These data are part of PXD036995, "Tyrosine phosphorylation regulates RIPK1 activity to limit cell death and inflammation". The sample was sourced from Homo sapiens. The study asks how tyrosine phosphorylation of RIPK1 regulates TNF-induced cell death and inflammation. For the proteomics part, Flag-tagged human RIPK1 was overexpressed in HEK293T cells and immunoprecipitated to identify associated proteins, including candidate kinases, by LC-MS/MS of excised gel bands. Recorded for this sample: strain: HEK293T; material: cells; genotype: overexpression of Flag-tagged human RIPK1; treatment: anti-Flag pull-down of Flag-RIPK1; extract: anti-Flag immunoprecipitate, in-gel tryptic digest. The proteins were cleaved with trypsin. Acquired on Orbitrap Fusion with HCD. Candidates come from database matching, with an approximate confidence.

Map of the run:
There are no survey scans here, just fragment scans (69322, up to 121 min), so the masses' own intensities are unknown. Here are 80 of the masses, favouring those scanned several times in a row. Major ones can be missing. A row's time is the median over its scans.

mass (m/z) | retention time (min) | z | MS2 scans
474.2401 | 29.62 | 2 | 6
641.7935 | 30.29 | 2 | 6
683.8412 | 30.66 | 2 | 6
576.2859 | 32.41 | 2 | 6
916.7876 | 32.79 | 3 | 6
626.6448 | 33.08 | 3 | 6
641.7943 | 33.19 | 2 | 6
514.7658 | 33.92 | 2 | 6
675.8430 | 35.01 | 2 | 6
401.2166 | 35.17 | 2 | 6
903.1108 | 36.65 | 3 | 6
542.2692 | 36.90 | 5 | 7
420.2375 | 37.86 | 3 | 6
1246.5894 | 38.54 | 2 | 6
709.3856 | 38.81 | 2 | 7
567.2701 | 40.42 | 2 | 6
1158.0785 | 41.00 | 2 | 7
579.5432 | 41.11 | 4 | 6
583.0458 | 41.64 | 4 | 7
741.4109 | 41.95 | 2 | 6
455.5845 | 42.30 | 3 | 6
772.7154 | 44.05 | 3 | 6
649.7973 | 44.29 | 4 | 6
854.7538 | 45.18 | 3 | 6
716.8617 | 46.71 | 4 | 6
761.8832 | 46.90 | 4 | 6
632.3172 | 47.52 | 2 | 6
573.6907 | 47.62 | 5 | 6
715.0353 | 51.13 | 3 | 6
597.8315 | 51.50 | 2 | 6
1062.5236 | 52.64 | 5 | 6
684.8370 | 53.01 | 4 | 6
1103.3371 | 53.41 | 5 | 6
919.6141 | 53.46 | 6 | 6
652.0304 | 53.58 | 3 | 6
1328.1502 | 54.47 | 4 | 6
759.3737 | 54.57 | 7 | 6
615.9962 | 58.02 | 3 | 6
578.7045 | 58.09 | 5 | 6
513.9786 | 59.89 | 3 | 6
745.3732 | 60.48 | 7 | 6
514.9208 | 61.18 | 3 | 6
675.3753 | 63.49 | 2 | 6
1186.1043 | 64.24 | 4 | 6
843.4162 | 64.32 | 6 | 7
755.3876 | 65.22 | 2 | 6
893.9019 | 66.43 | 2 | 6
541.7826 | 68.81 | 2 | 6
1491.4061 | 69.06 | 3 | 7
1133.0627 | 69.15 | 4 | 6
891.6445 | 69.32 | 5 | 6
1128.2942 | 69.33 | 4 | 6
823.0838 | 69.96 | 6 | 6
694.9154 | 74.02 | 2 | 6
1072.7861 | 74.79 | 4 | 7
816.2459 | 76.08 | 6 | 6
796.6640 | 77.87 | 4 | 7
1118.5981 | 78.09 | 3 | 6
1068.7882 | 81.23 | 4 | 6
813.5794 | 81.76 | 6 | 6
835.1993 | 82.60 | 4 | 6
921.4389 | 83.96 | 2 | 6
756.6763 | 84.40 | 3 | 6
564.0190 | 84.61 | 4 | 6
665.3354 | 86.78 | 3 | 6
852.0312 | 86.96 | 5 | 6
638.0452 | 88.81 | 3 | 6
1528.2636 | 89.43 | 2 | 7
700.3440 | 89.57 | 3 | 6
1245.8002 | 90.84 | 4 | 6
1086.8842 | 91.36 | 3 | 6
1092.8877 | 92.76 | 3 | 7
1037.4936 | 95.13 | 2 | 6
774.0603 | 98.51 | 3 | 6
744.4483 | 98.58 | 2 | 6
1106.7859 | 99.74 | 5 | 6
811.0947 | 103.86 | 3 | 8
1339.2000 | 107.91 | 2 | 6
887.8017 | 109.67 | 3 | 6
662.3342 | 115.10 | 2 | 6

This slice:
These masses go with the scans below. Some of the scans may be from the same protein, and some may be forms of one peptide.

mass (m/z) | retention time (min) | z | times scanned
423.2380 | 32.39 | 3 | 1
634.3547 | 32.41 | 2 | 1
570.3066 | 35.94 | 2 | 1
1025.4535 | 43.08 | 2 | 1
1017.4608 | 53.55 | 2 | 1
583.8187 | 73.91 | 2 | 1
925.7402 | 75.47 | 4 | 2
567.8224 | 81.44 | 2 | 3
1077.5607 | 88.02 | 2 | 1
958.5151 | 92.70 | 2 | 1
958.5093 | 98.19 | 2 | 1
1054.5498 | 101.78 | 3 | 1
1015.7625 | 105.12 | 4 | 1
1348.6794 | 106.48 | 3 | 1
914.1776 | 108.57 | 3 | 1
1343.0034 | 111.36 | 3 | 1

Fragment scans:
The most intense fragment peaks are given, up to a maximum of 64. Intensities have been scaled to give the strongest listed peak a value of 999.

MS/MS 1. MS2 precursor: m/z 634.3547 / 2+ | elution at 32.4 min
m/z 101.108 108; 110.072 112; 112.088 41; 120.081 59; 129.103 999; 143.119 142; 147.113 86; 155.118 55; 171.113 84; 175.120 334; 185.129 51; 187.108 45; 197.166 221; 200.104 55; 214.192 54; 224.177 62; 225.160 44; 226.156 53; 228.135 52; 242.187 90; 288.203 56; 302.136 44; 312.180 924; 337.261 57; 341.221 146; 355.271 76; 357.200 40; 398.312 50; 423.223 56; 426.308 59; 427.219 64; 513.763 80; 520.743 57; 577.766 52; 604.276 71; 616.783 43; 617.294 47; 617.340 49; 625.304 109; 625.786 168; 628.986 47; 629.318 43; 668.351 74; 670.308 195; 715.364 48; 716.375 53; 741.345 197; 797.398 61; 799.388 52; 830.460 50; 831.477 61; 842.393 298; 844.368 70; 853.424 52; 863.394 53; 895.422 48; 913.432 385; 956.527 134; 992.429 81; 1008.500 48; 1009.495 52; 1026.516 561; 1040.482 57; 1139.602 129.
Match: KILATAGWDHR (secure)
From: Guanine nucleotide-binding protein subunit beta-like protein 1 (GNB1L, Q9BYB4)
Annotated peaks: 101.108 (a1); 110.072 (imm(H)); 112.088 (imm(R-NH3)); 175.120 (y1); 185.129 (internal LA); 214.192 (a2); 224.177 (b2-H2O); 225.160 (b2-NH3); 242.187 (b2); 312.180 (y2); 337.261 (b3-H2O); 355.271 (b3); 398.312 (a4); 426.308 (b4); 513.763 (y9²⁺); 670.308 (y5); 741.345 (y6); 842.393 (y7); 895.422 (y8-H2O); 913.432 (y8); 956.527 (b9); 1008.500 (y9-H2O); 1009.495 (y9-NH3); 1026.516 (y9); 1139.602 (y10)

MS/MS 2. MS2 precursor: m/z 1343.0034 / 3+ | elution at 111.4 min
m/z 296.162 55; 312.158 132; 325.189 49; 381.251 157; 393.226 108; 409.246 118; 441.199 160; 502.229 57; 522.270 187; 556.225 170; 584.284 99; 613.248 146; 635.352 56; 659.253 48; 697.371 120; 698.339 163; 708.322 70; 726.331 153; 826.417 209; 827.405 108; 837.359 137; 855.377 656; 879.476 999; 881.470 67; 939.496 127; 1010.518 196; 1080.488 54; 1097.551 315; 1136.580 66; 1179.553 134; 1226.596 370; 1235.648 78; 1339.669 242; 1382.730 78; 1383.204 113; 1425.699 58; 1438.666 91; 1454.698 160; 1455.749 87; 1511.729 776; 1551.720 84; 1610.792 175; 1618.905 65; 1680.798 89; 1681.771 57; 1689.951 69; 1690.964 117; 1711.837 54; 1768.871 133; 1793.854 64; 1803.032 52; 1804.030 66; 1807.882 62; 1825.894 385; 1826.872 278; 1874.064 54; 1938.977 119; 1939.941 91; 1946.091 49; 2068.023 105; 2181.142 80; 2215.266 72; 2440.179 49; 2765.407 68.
Match: (pyro)-QALIPVDEDGLEPQVC(cam)VIELGGTVGDIESMPFIEAFR (secure)
From: CTP synthase 1 (CTPS1, P17812)
Annotated peaks: 296.162 (b3); 312.158 (internal PVD); 325.189 (internal PQV); 381.251 (a4); 393.226 (y3); 409.246 (b4); 441.199 (internal PVDE); 522.270 (y4); 556.225 (internal PVDED); 584.284 (internal PQVC(cam)V); 613.248 (internal PVDEDG); 635.352 (y5); 697.371 (internal PQVC(cam)VI); 879.476 (y7); 1010.518 (y8); 1097.551 (y9); 1226.596 (y10); 1339.669 (y11); 1454.698 (y12); 1511.729 (y13); 1610.792 (y14); 1711.837 (y15); 1768.871 (y16); 1807.882 (y17-H2O); 1825.894 (y17); 1938.977 (y18); 2068.023 (y19); 2440.179 (y22)

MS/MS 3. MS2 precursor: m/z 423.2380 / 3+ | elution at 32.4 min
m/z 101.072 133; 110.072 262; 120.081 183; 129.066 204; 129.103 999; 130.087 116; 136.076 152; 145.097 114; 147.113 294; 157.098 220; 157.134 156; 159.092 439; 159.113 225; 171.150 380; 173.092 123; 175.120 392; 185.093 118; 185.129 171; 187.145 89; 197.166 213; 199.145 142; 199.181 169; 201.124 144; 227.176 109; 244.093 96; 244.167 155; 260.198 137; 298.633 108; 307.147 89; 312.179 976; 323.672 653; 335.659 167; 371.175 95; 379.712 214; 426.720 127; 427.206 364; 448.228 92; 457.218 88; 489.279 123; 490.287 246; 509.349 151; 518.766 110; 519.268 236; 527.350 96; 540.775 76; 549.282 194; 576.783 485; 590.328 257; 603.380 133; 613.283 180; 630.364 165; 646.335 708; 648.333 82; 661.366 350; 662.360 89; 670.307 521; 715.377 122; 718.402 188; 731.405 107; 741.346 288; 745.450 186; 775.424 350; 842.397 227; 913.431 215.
The same neutral mass as scan 1, at another charge and at about the same time. Shared peaks include scan 1's y1, y2, y5, y6, y7 and y8.
Match: KILATAGWDHR (secure)
From: Guanine nucleotide-binding protein subunit beta-like protein 1 (GNB1L, Q9BYB4)
Annotated peaks: 110.072 (imm(H)); 159.092 (imm(W)); 175.120 (y1); 298.633 (y4-NH3²⁺); 307.147 (y4²⁺); 312.179 (y2); 335.659 (y5²⁺); 371.175 (y6²⁺); 427.206 (y3); 457.218 (y8²⁺); 509.349 (b5-H2O); 613.283 (y4); 670.307 (y5); 741.346 (y6); 842.397 (y7); 913.431 (y8)

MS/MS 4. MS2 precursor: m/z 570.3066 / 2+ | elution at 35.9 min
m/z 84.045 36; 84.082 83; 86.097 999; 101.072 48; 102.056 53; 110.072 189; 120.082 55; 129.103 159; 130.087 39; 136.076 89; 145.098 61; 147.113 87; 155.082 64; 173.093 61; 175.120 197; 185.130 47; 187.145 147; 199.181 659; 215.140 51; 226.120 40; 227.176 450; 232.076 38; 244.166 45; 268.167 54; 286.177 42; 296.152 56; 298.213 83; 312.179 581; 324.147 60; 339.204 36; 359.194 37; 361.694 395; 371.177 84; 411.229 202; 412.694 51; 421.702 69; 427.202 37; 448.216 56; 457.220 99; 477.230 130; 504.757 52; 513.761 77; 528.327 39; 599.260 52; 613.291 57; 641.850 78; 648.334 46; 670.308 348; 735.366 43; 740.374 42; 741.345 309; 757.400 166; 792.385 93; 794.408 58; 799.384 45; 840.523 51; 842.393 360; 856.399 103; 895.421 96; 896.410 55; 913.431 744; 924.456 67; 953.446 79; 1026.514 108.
Relative to scan 3, the neutral mass is about 128.09 Da lighter. Shared peaks include scan 3's y3, y4, y5, y6, y6²⁺, y7, y8 and y8²⁺.
Match: ILATAGWDHR (secure)
From: Guanine nucleotide-binding protein subunit beta-like protein 1 (GNB1L, Q9BYB4)
Annotated peaks: 86.097 (imm(L/I)); 110.072 (imm(H)); 145.098 (internal AT-CO); 155.082 (internal AT-H2O); 173.093 (internal AT); 175.120 (y1); 185.130 (internal LA); 199.181 (a2); 227.176 (b2); 268.167 (internal LAT-H2O); 286.177 (internal LAT); 298.213 (b3); 312.179 (y2); 371.177 (y6²⁺); 412.694 (y7-H2O²⁺); 421.702 (y7²⁺); 427.202 (y3); 448.216 (y8-H2O²⁺); 457.220 (y8²⁺); 504.757 (y9-H2O²⁺); 513.761 (y9²⁺); 613.291 (y4); 670.308 (y5); 741.345 (y6); 842.393 (y7); 895.421 (y8-H2O); 896.410 (y8-NH3); 913.431 (y8); 1026.514 (y9)

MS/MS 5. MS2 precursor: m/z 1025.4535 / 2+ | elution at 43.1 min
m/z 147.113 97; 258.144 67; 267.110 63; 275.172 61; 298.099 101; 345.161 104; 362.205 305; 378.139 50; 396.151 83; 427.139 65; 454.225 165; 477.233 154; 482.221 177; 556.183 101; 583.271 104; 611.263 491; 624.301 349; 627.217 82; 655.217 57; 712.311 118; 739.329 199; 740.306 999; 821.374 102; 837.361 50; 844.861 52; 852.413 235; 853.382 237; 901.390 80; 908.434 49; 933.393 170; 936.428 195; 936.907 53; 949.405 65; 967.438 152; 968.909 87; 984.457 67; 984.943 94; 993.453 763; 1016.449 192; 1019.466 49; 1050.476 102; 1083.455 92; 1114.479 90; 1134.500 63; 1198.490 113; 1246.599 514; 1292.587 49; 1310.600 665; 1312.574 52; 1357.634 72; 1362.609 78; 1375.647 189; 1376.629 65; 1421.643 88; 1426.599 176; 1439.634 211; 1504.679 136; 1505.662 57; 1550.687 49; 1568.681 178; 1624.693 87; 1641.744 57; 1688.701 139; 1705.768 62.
Match: IAC(cam)HEEPVM(ox)DLDFDSQK (secure)
From: Guanine nucleotide-binding protein subunit beta-like protein 1 (GNB1L, Q9BYB4)
Annotated peaks: 147.113 (y1); 258.144 (y2-NH3); 267.110 (internal HE); 275.172 (y2); 298.099 (internal C(cam)H); 345.161 (b3); 362.205 (y3); 396.151 (internal HEE); 427.139 (internal C(cam)HE); 454.225 (a4); 477.233 (y4); 482.221 (b4); 556.183 (internal C(cam)HEE); 583.271 (a5); 611.263 (b5); 624.301 (y5); 712.311 (a6); 739.329 (y6); 740.306 (b6); 821.374 (y14-CH4SO²⁺); 837.361 (b7); 844.861 (b14²⁺); 852.413 (y7); 853.382 (y14²⁺); 901.390 (y15-CH4SO²⁺); 908.434 (a8); 933.393 (y15²⁺); 936.428 (b8); 936.907 (y16-CH4SO²⁺); 967.438 (y8); 968.909 (y16²⁺); 993.453 (precursor-CH4SO²⁺); 1016.449 (precursor-H2O²⁺); 1019.466 (b9-CH4SO); 1050.476 (y9-CH4SO); 1083.455 (b9); 1114.479 (y9); 1134.500 (b10-CH4SO); 1198.490 (b10); 1246.599 (y11-CH4SO); 1292.587 (y11-H2O); 1310.600 (y11); 1362.609 (b12-CH4SO); 1375.647 (y12-CH4SO); 1421.643 (y12-H2O); 1426.599 (b12); 1439.634 (y12); 1504.679 (y13-CH4SO); 1550.687 (y13-H2O); 1568.681 (y13); 1624.693 (b14-CH4SO); 1641.744 (y14-CH4SO); 1688.701 (b14)

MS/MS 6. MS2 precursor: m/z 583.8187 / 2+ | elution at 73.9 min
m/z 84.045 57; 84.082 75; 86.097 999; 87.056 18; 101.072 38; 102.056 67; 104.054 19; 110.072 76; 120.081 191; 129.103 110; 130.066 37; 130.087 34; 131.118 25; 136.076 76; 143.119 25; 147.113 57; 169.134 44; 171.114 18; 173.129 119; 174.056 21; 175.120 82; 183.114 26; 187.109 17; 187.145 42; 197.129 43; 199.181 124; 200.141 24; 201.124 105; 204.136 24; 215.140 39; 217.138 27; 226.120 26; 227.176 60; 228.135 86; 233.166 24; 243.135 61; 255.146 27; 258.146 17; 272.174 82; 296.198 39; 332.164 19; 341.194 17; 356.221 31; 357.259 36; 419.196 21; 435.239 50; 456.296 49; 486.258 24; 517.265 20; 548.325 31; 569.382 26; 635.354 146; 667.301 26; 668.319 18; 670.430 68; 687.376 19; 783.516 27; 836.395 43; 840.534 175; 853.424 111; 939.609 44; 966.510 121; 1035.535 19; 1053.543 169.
Match: ISLW(diox)SLYPR (probable)
From: Guanine nucleotide-binding protein subunit beta-like protein 1 (GNB1L, Q9BYB4)
Annotated peaks: 86.097 (imm(L/I)); 136.076 (imm(Y)); 173.129 (a2); 175.120 (y1); 183.114 (b2-H2O); 201.124 (b2); 255.146 (y2-NH3); 272.174 (y2); 296.198 (b3-H2O); 332.164 (internal LW(diox)); 419.196 (internal SLW(diox)); 435.239 (y3); 548.325 (y4); 635.354 (y5); 836.395 (y6-NH3); 853.424 (y6); 966.510 (y7); 1035.535 (y8-H2O); 1053.543 (y8)

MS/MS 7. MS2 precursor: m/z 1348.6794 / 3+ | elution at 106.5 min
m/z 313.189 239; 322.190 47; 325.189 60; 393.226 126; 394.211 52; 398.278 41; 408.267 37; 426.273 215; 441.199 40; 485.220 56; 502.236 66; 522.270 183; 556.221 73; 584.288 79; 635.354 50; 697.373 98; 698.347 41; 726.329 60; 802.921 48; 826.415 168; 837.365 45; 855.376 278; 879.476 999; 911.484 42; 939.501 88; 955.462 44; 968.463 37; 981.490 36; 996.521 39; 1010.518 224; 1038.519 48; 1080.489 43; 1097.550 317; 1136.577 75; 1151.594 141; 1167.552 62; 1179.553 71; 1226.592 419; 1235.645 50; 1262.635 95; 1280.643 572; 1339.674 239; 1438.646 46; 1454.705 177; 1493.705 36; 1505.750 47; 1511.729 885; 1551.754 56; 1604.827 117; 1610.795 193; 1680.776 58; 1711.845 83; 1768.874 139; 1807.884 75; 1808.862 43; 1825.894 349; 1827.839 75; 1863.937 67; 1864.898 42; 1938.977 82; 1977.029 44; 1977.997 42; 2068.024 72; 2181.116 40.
Against scan 2, this peptide measures about 17.03 Da heavier. Shared peaks include that scan's y12, y13, y14, y15, y16, y17, y18 and y19. Shifted by that mass: that scan's b3 to 313.189, b4 to 426.273.
Match: QALIPVDEDGLEPQVC(cam)VIELGGTVGDIESMPFIEAFR (secure)
From: CTP synthase 1 (CTPS1, P17812)
Annotated peaks: 313.189 (b3); 322.190 (y2); 325.189 (internal PQV); 393.226 (y3); 398.278 (a4); 408.267 (b4-H2O); 426.273 (b4); 441.199 (internal PVDE); 485.220 (internal PQVC(cam)); 502.236 (internal C(cam)VIE); 522.270 (y4); 584.288 (internal PQVC(cam)V); 635.354 (y5); 697.373 (internal PQVC(cam)VI); 879.476 (y7); 981.490 (b9); 1010.518 (y8); 1038.519 (b10); 1097.550 (y9); 1151.594 (b11); 1226.592 (y10); 1262.635 (b12-H2O); 1280.643 (b12); 1339.674 (y11); 1454.705 (y12); 1493.705 (y13-H2O); 1505.750 (b14); 1511.729 (y13); 1604.827 (b15); 1610.795 (y14); 1711.845 (y15); 1768.874 (y16); 1807.884 (y17-H2O); 1808.862 (y17-NH3); 1825.894 (y17); 1863.937 (b17); 1938.977 (y18); 2068.024 (y19); 2181.116 (y20)

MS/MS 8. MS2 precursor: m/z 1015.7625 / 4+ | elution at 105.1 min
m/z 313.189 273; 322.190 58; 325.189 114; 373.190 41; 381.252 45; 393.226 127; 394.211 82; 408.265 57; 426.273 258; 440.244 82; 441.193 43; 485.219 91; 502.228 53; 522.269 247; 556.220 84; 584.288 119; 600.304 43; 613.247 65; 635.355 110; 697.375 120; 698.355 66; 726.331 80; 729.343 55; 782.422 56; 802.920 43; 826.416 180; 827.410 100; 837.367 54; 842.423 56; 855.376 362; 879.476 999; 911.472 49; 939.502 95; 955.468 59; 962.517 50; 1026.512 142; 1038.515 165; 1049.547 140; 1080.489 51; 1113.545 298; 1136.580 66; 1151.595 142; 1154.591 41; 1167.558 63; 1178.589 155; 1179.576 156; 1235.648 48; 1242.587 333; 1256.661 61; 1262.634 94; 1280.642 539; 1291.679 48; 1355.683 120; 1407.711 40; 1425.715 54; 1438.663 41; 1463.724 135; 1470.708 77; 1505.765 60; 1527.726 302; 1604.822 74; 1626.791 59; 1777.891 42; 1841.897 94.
Relative to scan 7, this peptide measures about 16.00 Da heavier. Recurring here: scan 7's b12, b14, b15, y2, y3, y4, y5 and y7. Shifted by that mass: that scan's y8 to 1026.512, y9 to 1113.545, y10 to 1242.587, y11 to 1355.683, y12 to 1470.708.
Match: QALIPVDEDGLEPQVC(cam)VIELGGTVGDIESM(ox)PFIEAFR (secure)
From: CTP synthase 1 (CTPS1, P17812)
Annotated peaks: 313.189 (b3); 322.190 (y2); 325.189 (internal PQV); 373.190 (internal C(cam)VI); 393.226 (y3); 408.265 (b4-H2O); 426.273 (b4); 440.244 (y7²⁺); 485.219 (internal PQVC(cam)); 522.269 (y4); 584.288 (internal PQVC(cam)V); 613.247 (internal PVDEDG); 635.355 (y5); 697.375 (internal PQVC(cam)VI); 782.422 (y6); 879.476 (y7); 962.517 (y8-CH4SO); 1026.512 (y8); 1038.515 (b10); 1049.547 (y9-CH4SO); 1113.545 (y9); 1151.595 (b11); 1178.589 (y10-CH4SO); 1242.587 (y10); 1262.634 (b12-H2O); 1280.642 (b12); 1291.679 (y11-CH4SO); 1355.683 (y11); 1463.724 (y13-CH4SO); 1470.708 (y12); 1505.765 (b14); 1527.726 (y13); 1604.822 (b15); 1626.791 (y14); 1777.891 (y17-CH4SO); 1841.897 (y17)

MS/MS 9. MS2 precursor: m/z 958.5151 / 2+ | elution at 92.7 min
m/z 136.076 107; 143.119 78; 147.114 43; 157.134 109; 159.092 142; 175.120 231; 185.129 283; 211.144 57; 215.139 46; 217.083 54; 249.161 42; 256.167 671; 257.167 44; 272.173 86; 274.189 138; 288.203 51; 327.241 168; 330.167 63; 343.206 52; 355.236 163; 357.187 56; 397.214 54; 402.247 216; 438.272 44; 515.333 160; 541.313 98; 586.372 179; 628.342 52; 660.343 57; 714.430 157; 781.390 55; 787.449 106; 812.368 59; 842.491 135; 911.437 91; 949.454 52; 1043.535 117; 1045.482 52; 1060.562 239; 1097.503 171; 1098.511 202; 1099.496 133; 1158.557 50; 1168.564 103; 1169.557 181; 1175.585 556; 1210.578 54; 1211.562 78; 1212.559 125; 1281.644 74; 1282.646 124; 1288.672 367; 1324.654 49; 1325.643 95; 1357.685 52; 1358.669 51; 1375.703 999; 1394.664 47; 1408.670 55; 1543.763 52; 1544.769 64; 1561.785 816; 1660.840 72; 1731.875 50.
Match: ALAVWSLDW(diox)QQALQVR (probable)
From: Guanine nucleotide-binding protein subunit beta-like protein 1 (GNB1L, Q9BYB4)
Annotated peaks: 157.134 (a2); 159.092 (imm(W)); 175.120 (y1); 185.129 (b2); 256.167 (b3); 274.189 (y2); 327.241 (a4); 355.236 (b4); 402.247 (y3); 515.333 (y4); 541.313 (b5); 586.372 (y5); 714.430 (y6); 781.390 (y12²⁺); 842.491 (y7); 1043.535 (y8-NH3); 1060.562 (y8); 1158.557 (y9-NH3); 1175.585 (y9); 1288.672 (y10); 1357.685 (y11-H2O); 1358.669 (y11-NH3); 1375.703 (y11); 1543.763 (y12-H2O); 1544.769 (y12-NH3); 1561.785 (y12); 1660.840 (y13)

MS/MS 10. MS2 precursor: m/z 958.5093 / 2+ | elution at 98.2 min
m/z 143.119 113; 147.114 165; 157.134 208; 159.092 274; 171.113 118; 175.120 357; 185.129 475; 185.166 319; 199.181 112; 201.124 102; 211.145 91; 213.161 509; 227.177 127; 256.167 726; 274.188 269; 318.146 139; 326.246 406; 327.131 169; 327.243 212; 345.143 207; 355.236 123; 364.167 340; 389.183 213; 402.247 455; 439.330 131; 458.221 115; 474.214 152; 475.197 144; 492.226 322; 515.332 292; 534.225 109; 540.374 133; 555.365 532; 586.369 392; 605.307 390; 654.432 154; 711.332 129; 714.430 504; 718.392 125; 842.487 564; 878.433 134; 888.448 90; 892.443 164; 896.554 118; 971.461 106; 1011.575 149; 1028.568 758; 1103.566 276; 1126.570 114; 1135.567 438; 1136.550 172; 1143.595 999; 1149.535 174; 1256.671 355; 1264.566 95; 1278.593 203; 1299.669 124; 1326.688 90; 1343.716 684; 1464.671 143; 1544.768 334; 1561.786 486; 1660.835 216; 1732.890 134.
Same precursor as scan 9, but 5 min later. A modification may sit on another residue here, which would move the fragments between the two sites. Recurring here: that scan's y2, y3, y4, y5, y6, y7, y12 and y13.
Match: ALAVW(diox)SLDWQQALQVR (probable)
From: Guanine nucleotide-binding protein subunit beta-like protein 1 (GNB1L, Q9BYB4)
Annotated peaks: 143.119 (internal AV-CO); 157.134 (a2); 159.092 (imm(W)); 171.113 (internal AV); 175.120 (y1); 185.129 (b2); 201.124 (internal SL); 256.167 (b3); 274.188 (y2); 318.146 (internal VW(diox)); 327.243 (a4); 355.236 (b4); 389.183 (internal AVW(diox)); 402.247 (y3); 515.332 (y4); 534.225 (internal W(diox)SLD); 586.369 (y5); 714.430 (y6); 842.487 (y7); 888.448 (b8); 1028.568 (y8); 1126.570 (y9-NH3); 1143.595 (y9); 1256.671 (y10); 1326.688 (y11-NH3); 1343.716 (y11); 1544.768 (y12-NH3); 1561.786 (y12); 1660.835 (y13)

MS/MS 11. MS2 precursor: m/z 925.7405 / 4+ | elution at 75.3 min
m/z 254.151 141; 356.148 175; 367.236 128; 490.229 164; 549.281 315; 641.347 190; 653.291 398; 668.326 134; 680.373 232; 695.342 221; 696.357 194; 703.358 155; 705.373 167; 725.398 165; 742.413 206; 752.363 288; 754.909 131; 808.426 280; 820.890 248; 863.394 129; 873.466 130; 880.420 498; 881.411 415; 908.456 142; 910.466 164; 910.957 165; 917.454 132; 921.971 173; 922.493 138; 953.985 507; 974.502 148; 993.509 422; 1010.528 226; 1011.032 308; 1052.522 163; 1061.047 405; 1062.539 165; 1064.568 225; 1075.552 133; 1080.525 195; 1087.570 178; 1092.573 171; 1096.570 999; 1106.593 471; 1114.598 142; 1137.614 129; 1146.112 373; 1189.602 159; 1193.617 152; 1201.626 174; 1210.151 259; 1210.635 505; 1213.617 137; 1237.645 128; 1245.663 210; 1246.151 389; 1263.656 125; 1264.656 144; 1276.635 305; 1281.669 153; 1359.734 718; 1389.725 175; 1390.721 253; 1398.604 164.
Match: QSKPVTTPEEIAQVATISANGDKEIGNIISDAM(ox)KK (probable)
From: 60 kDa heat shock protein, mitochondrial (HSPD1, P10809)
Annotated peaks: 356.148 (internal PEE); 549.281 (b10²⁺); 641.347 (b12²⁺); 668.326 (internal PEEIAQ); 695.342 (y6); 696.357 (b13-H2O²⁺); 705.373 (b13²⁺); 742.413 (b7); 754.909 (b14²⁺); 808.426 (y7); 910.466 (y17²⁺); 953.985 (y18²⁺); 1010.528 (y19²⁺); 1011.032 (y19²⁺ iso1); 1052.522 (y20-NH3²⁺); 1061.047 (y20²⁺); 1064.568 (y21-CH4SO²⁺); 1075.552 (y10-NH3); 1080.525 (b10-NH3); 1087.570 (y21-H2O²⁺); 1092.573 (y10); 1096.570 (y21²⁺); 1146.112 (y22²⁺); 1193.617 (b11-NH3); 1201.626 (y23-NH3²⁺); 1210.151 (y23²⁺); 1210.635 (b11); 1245.663 (y24²⁺); 1263.656 (b12-H2O); 1264.656 (b12-NH3); 1281.669 (b12)

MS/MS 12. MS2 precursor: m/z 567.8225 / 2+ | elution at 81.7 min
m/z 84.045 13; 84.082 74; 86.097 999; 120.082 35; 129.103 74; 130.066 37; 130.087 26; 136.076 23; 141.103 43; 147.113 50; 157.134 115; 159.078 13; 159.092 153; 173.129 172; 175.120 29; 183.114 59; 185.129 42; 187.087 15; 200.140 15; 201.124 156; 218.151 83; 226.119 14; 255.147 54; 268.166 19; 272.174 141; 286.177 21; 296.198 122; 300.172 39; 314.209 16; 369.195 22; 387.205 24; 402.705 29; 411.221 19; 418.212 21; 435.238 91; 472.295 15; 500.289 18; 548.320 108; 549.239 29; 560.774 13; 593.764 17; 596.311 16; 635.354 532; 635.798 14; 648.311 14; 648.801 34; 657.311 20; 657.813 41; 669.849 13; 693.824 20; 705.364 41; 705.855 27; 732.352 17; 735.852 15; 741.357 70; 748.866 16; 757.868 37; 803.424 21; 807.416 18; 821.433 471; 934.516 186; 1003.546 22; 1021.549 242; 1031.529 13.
Compared with scan 6, the neutral mass is about 31.99 Da lighter. The peaks in common include that scan's b2, y1, y2, y3, y4 and y5. Shifted by that mass: scan 6's y6 to 821.433, y7 to 934.516, y8 to 1021.549.
Match: ISLWSLYPR (secure)
From: Guanine nucleotide-binding protein subunit beta-like protein 1 (GNB1L, Q9BYB4)
Annotated peaks: 86.097 (imm(L/I)); 136.076 (imm(Y)); 159.092 (imm(W)); 173.129 (a2); 175.120 (y1); 183.114 (b2-H2O); 201.124 (b2); 255.147 (y2-NH3); 272.174 (y2); 296.198 (b3-H2O); 300.172 (internal LW); 314.209 (b3); 369.195 (internal SLW-H2O); 387.205 (internal SLW); 402.705 (y6-NH3²⁺); 411.221 (y6²⁺); 418.212 (y3-NH3); 435.238 (y3); 472.295 (a4); 500.289 (b4); 548.320 (y4); 635.354 (y5); 803.424 (y6-H2O); 821.433 (y6); 934.516 (y7); 1003.546 (y8-H2O); 1021.549 (y8)

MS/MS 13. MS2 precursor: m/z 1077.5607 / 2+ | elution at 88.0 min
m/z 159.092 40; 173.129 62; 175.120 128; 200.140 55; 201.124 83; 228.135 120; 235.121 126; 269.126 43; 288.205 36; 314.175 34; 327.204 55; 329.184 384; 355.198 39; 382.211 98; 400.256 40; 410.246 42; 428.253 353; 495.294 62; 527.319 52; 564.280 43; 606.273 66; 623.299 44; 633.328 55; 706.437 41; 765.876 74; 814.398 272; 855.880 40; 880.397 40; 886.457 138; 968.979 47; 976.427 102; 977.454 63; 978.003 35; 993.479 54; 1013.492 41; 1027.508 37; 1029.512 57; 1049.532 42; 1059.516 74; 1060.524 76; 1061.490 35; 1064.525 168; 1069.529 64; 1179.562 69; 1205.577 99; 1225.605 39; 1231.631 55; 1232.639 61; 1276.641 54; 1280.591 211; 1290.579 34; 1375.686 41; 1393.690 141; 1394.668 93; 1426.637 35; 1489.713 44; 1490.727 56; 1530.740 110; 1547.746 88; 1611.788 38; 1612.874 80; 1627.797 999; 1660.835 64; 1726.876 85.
Match: TVQVVPHITDAIQEWVM(diox)R (uncertain); else TVQVVPHITDAIQEW(diox)VMR (uncertain)
From: CTP synthase 1 (CTPS1, P17812)
Annotated peaks, taking the likeliest candidate: 159.092 (imm(W)); 173.129 (a2); 175.120 (y1); 200.140 (internal VQ-CO); 201.124 (b2); 228.135 (internal VQ); 235.121 (internal PH); 327.204 (internal VQV); 329.184 (b3); 400.256 (a4); 410.246 (b4-H2O); 428.253 (b4); 527.319 (b5); 564.280 (internal PHITD); 606.273 (y4-NH3); 623.299 (y4); 765.876 (y12²⁺); 814.398 (y13²⁺); 880.397 (y6); 968.979 (y16-NH3²⁺); 993.479 (y7); 1064.525 (y8); 1179.562 (y9); 1280.591 (y10); 1375.686 (y11-H2O); 1393.690 (y11); 1530.740 (y12); 1627.797 (y13); 1726.876 (y14)

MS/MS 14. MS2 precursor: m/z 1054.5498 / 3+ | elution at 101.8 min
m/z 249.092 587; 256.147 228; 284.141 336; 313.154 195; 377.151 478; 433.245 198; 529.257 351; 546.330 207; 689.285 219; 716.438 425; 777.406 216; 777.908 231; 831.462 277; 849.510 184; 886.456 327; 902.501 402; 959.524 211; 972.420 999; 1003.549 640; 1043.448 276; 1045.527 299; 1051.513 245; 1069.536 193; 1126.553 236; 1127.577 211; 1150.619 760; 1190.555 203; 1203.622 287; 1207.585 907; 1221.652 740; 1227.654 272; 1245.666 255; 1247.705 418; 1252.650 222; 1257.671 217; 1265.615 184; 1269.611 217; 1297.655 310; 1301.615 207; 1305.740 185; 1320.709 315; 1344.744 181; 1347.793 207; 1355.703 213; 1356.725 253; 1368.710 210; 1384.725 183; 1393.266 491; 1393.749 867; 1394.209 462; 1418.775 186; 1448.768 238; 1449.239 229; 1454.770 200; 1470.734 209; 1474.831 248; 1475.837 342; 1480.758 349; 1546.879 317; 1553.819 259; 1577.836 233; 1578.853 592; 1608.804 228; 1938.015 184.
Match: TM(ox)QPLAVLAFHSAAVQC(cam)VAFTADGLLAAGSK (secure)
From: Guanine nucleotide-binding protein subunit beta-like protein 1 (GNB1L, Q9BYB4)
Annotated peaks: 249.092 (b2); 313.154 (b3-CH4SO); 377.151 (b3); 433.245 (y5); 546.330 (y6); 716.438 (y8); 777.406 (b15²⁺); 777.908 (b15²⁺ iso1); 831.462 (y9); 902.501 (y10); 1003.549 (y11); 1150.619 (y12); 1203.622 (y13-H2O); 1221.652 (y13); 1252.650 (y25²⁺); 1320.709 (y14); 1344.744 (y27²⁺); 1384.725 (y28-NH3²⁺); 1393.266 (y28²⁺); 1448.768 (y29-NH3²⁺); 1454.770 (b14); 1480.758 (y15); 1553.819 (b15); 1608.804 (y16)

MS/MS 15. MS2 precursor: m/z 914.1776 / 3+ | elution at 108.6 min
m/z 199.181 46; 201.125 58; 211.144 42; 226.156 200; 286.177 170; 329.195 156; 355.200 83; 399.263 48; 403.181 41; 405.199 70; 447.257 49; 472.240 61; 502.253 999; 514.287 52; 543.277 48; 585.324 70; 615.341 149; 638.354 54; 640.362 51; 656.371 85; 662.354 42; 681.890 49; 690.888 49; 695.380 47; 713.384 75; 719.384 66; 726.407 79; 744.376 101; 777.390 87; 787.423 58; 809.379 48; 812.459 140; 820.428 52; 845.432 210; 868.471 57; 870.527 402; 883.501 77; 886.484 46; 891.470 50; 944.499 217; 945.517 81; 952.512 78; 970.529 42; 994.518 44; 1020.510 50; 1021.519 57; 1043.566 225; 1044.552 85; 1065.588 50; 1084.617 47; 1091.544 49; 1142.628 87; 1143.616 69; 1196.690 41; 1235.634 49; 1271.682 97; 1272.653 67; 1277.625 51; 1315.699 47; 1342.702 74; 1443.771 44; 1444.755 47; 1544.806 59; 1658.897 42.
Match: TALLDAAGVASLLTTAEVVVTEIPKEE (secure)
From: 60 kDa heat shock protein, mitochondrial (HSPD1, P10809)
Annotated peaks: 201.125 (internal SL); 211.144 (internal IP); 226.156 (internal PK); 286.177 (b3); 355.200 (internal PKE); 399.263 (b4); 403.181 (internal TTAE); 405.199 (y3); 502.253 (y4); 514.287 (b5); 585.324 (b6); 615.341 (y5); 638.354 (b7-H2O); 656.371 (b7); 695.380 (b8-H2O); 713.384 (b8); 744.376 (y6); 812.459 (b9); 820.428 (y15-H2O²⁺); 845.432 (y7); 883.501 (b10); 944.499 (y8); 952.512 (b11-H2O); 970.529 (b11); 1043.566 (y9); 1065.588 (b12-H2O); 1142.628 (y10); 1196.690 (b13); 1271.682 (y11); 1342.702 (y12); 1443.771 (y13); 1544.806 (y14)

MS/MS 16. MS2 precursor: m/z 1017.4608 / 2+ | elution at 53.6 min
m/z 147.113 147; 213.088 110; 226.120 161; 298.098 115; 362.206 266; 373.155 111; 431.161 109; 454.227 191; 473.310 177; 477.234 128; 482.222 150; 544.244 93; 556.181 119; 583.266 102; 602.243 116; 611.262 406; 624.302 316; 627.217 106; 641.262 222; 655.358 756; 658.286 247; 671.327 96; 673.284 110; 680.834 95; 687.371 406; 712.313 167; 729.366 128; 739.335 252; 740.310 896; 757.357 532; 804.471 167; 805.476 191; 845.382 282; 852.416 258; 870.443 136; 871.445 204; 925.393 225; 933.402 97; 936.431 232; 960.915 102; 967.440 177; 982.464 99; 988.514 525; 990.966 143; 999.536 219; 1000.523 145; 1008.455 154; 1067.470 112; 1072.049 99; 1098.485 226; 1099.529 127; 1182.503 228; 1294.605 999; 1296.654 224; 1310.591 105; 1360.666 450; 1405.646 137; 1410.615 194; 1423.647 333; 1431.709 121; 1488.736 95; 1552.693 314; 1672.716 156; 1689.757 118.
Against scan 5, this peptide measures about 15.99 Da lighter. The peaks in common include scan 5's b8, y1, y3, y4, y5, y6, y7 and y8. Shifted by that mass: scan 5's b9 to 1067.470, b10 to 1182.503, b12 to 1410.615, b14 to 1672.716, y9 to 1098.485.
Match: IAC(cam)HEEPVMDLDFDSQK (secure)
From: Guanine nucleotide-binding protein subunit beta-like protein 1 (GNB1L, Q9BYB4)
Annotated peaks: 147.113 (y1); 298.098 (internal C(cam)H); 362.206 (y3); 454.227 (a4); 477.234 (y4); 482.222 (b4); 556.181 (internal C(cam)HEE); 583.266 (a5); 611.262 (b5); 624.302 (y5); 712.313 (a6); 739.335 (y6); 740.310 (b6); 845.382 (y14²⁺); 852.416 (y7); 925.393 (y15²⁺); 936.431 (b8); 960.915 (y16²⁺); 967.440 (y8); 1008.455 (precursor-H2O²⁺); 1067.470 (b9); 1098.485 (y9); 1182.503 (b10); 1294.605 (y11); 1405.646 (y12-H2O); 1410.615 (b12); 1423.647 (y12); 1552.693 (y13); 1672.716 (b14); 1689.757 (y14)

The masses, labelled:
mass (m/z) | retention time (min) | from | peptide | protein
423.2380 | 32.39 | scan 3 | KILATAGWDHR | GNB1L
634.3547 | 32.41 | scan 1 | KILATAGWDHR | GNB1L
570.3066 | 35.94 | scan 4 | ILATAGWDHR | GNB1L
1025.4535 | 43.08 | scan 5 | IAC(cam)HEEPVM(ox)DLDFDSQK | GNB1L
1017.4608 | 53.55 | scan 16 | IAC(cam)HEEPVMDLDFDSQK | GNB1L
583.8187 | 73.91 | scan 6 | ISLW(diox)SLYPR | GNB1L
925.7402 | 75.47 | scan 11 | QSKPVTTPEEIAQVATISANGDKEIGNIISDAM(ox)KK | HSPD1
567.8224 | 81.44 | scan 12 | ISLWSLYPR | GNB1L
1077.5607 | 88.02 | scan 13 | TVQVVPHITDAIQEWVM(diox)R (site uncertain) | CTPS1
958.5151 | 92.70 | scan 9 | ALAVWSLDW(diox)QQALQVR | GNB1L
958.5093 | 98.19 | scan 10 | ALAVW(diox)SLDWQQALQVR | GNB1L
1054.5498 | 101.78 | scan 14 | TM(ox)QPLAVLAFHSAAVQC(cam)VAFTADGLLAAGSK | GNB1L
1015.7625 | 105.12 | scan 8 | QALIPVDEDGLEPQVC(cam)VIELGGTVGDIESM(ox)PFIEAFR | CTPS1
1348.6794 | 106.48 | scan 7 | QALIPVDEDGLEPQVC(cam)VIELGGTVGDIESMPFIEAFR | CTPS1
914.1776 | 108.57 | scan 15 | TALLDAAGVASLLTTAEVVVTEIPKEE | HSPD1
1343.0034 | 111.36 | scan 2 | (pyro)-QALIPVDEDGLEPQVC(cam)VIELGGTVGDIESMPFIEAFR | CTPS1

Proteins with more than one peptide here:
- Scans 1, 3, 4, 5, 6, 9, 10, 12, 14 and 16: 6 peptides of Guanine nucleotide-binding protein subunit beta-like protein 1 (GNB1L, Q9BYB4). These scans cover residues 204-220, 231-246, 266-276, 284-314 and 318-326 of its 327 residues.
- Scans 2, 7, 8 and 13: 2 peptides of CTP synthase 1 (CTPS1, P17812). These scans cover residues 110-164 of its 591 residues.
- Scans 11 and 15: 2 peptides of 60 kDa heat shock protein, mitochondrial (HSPD1, P10809). These scans cover residues 158-192 and 527-553 of its 573 residues.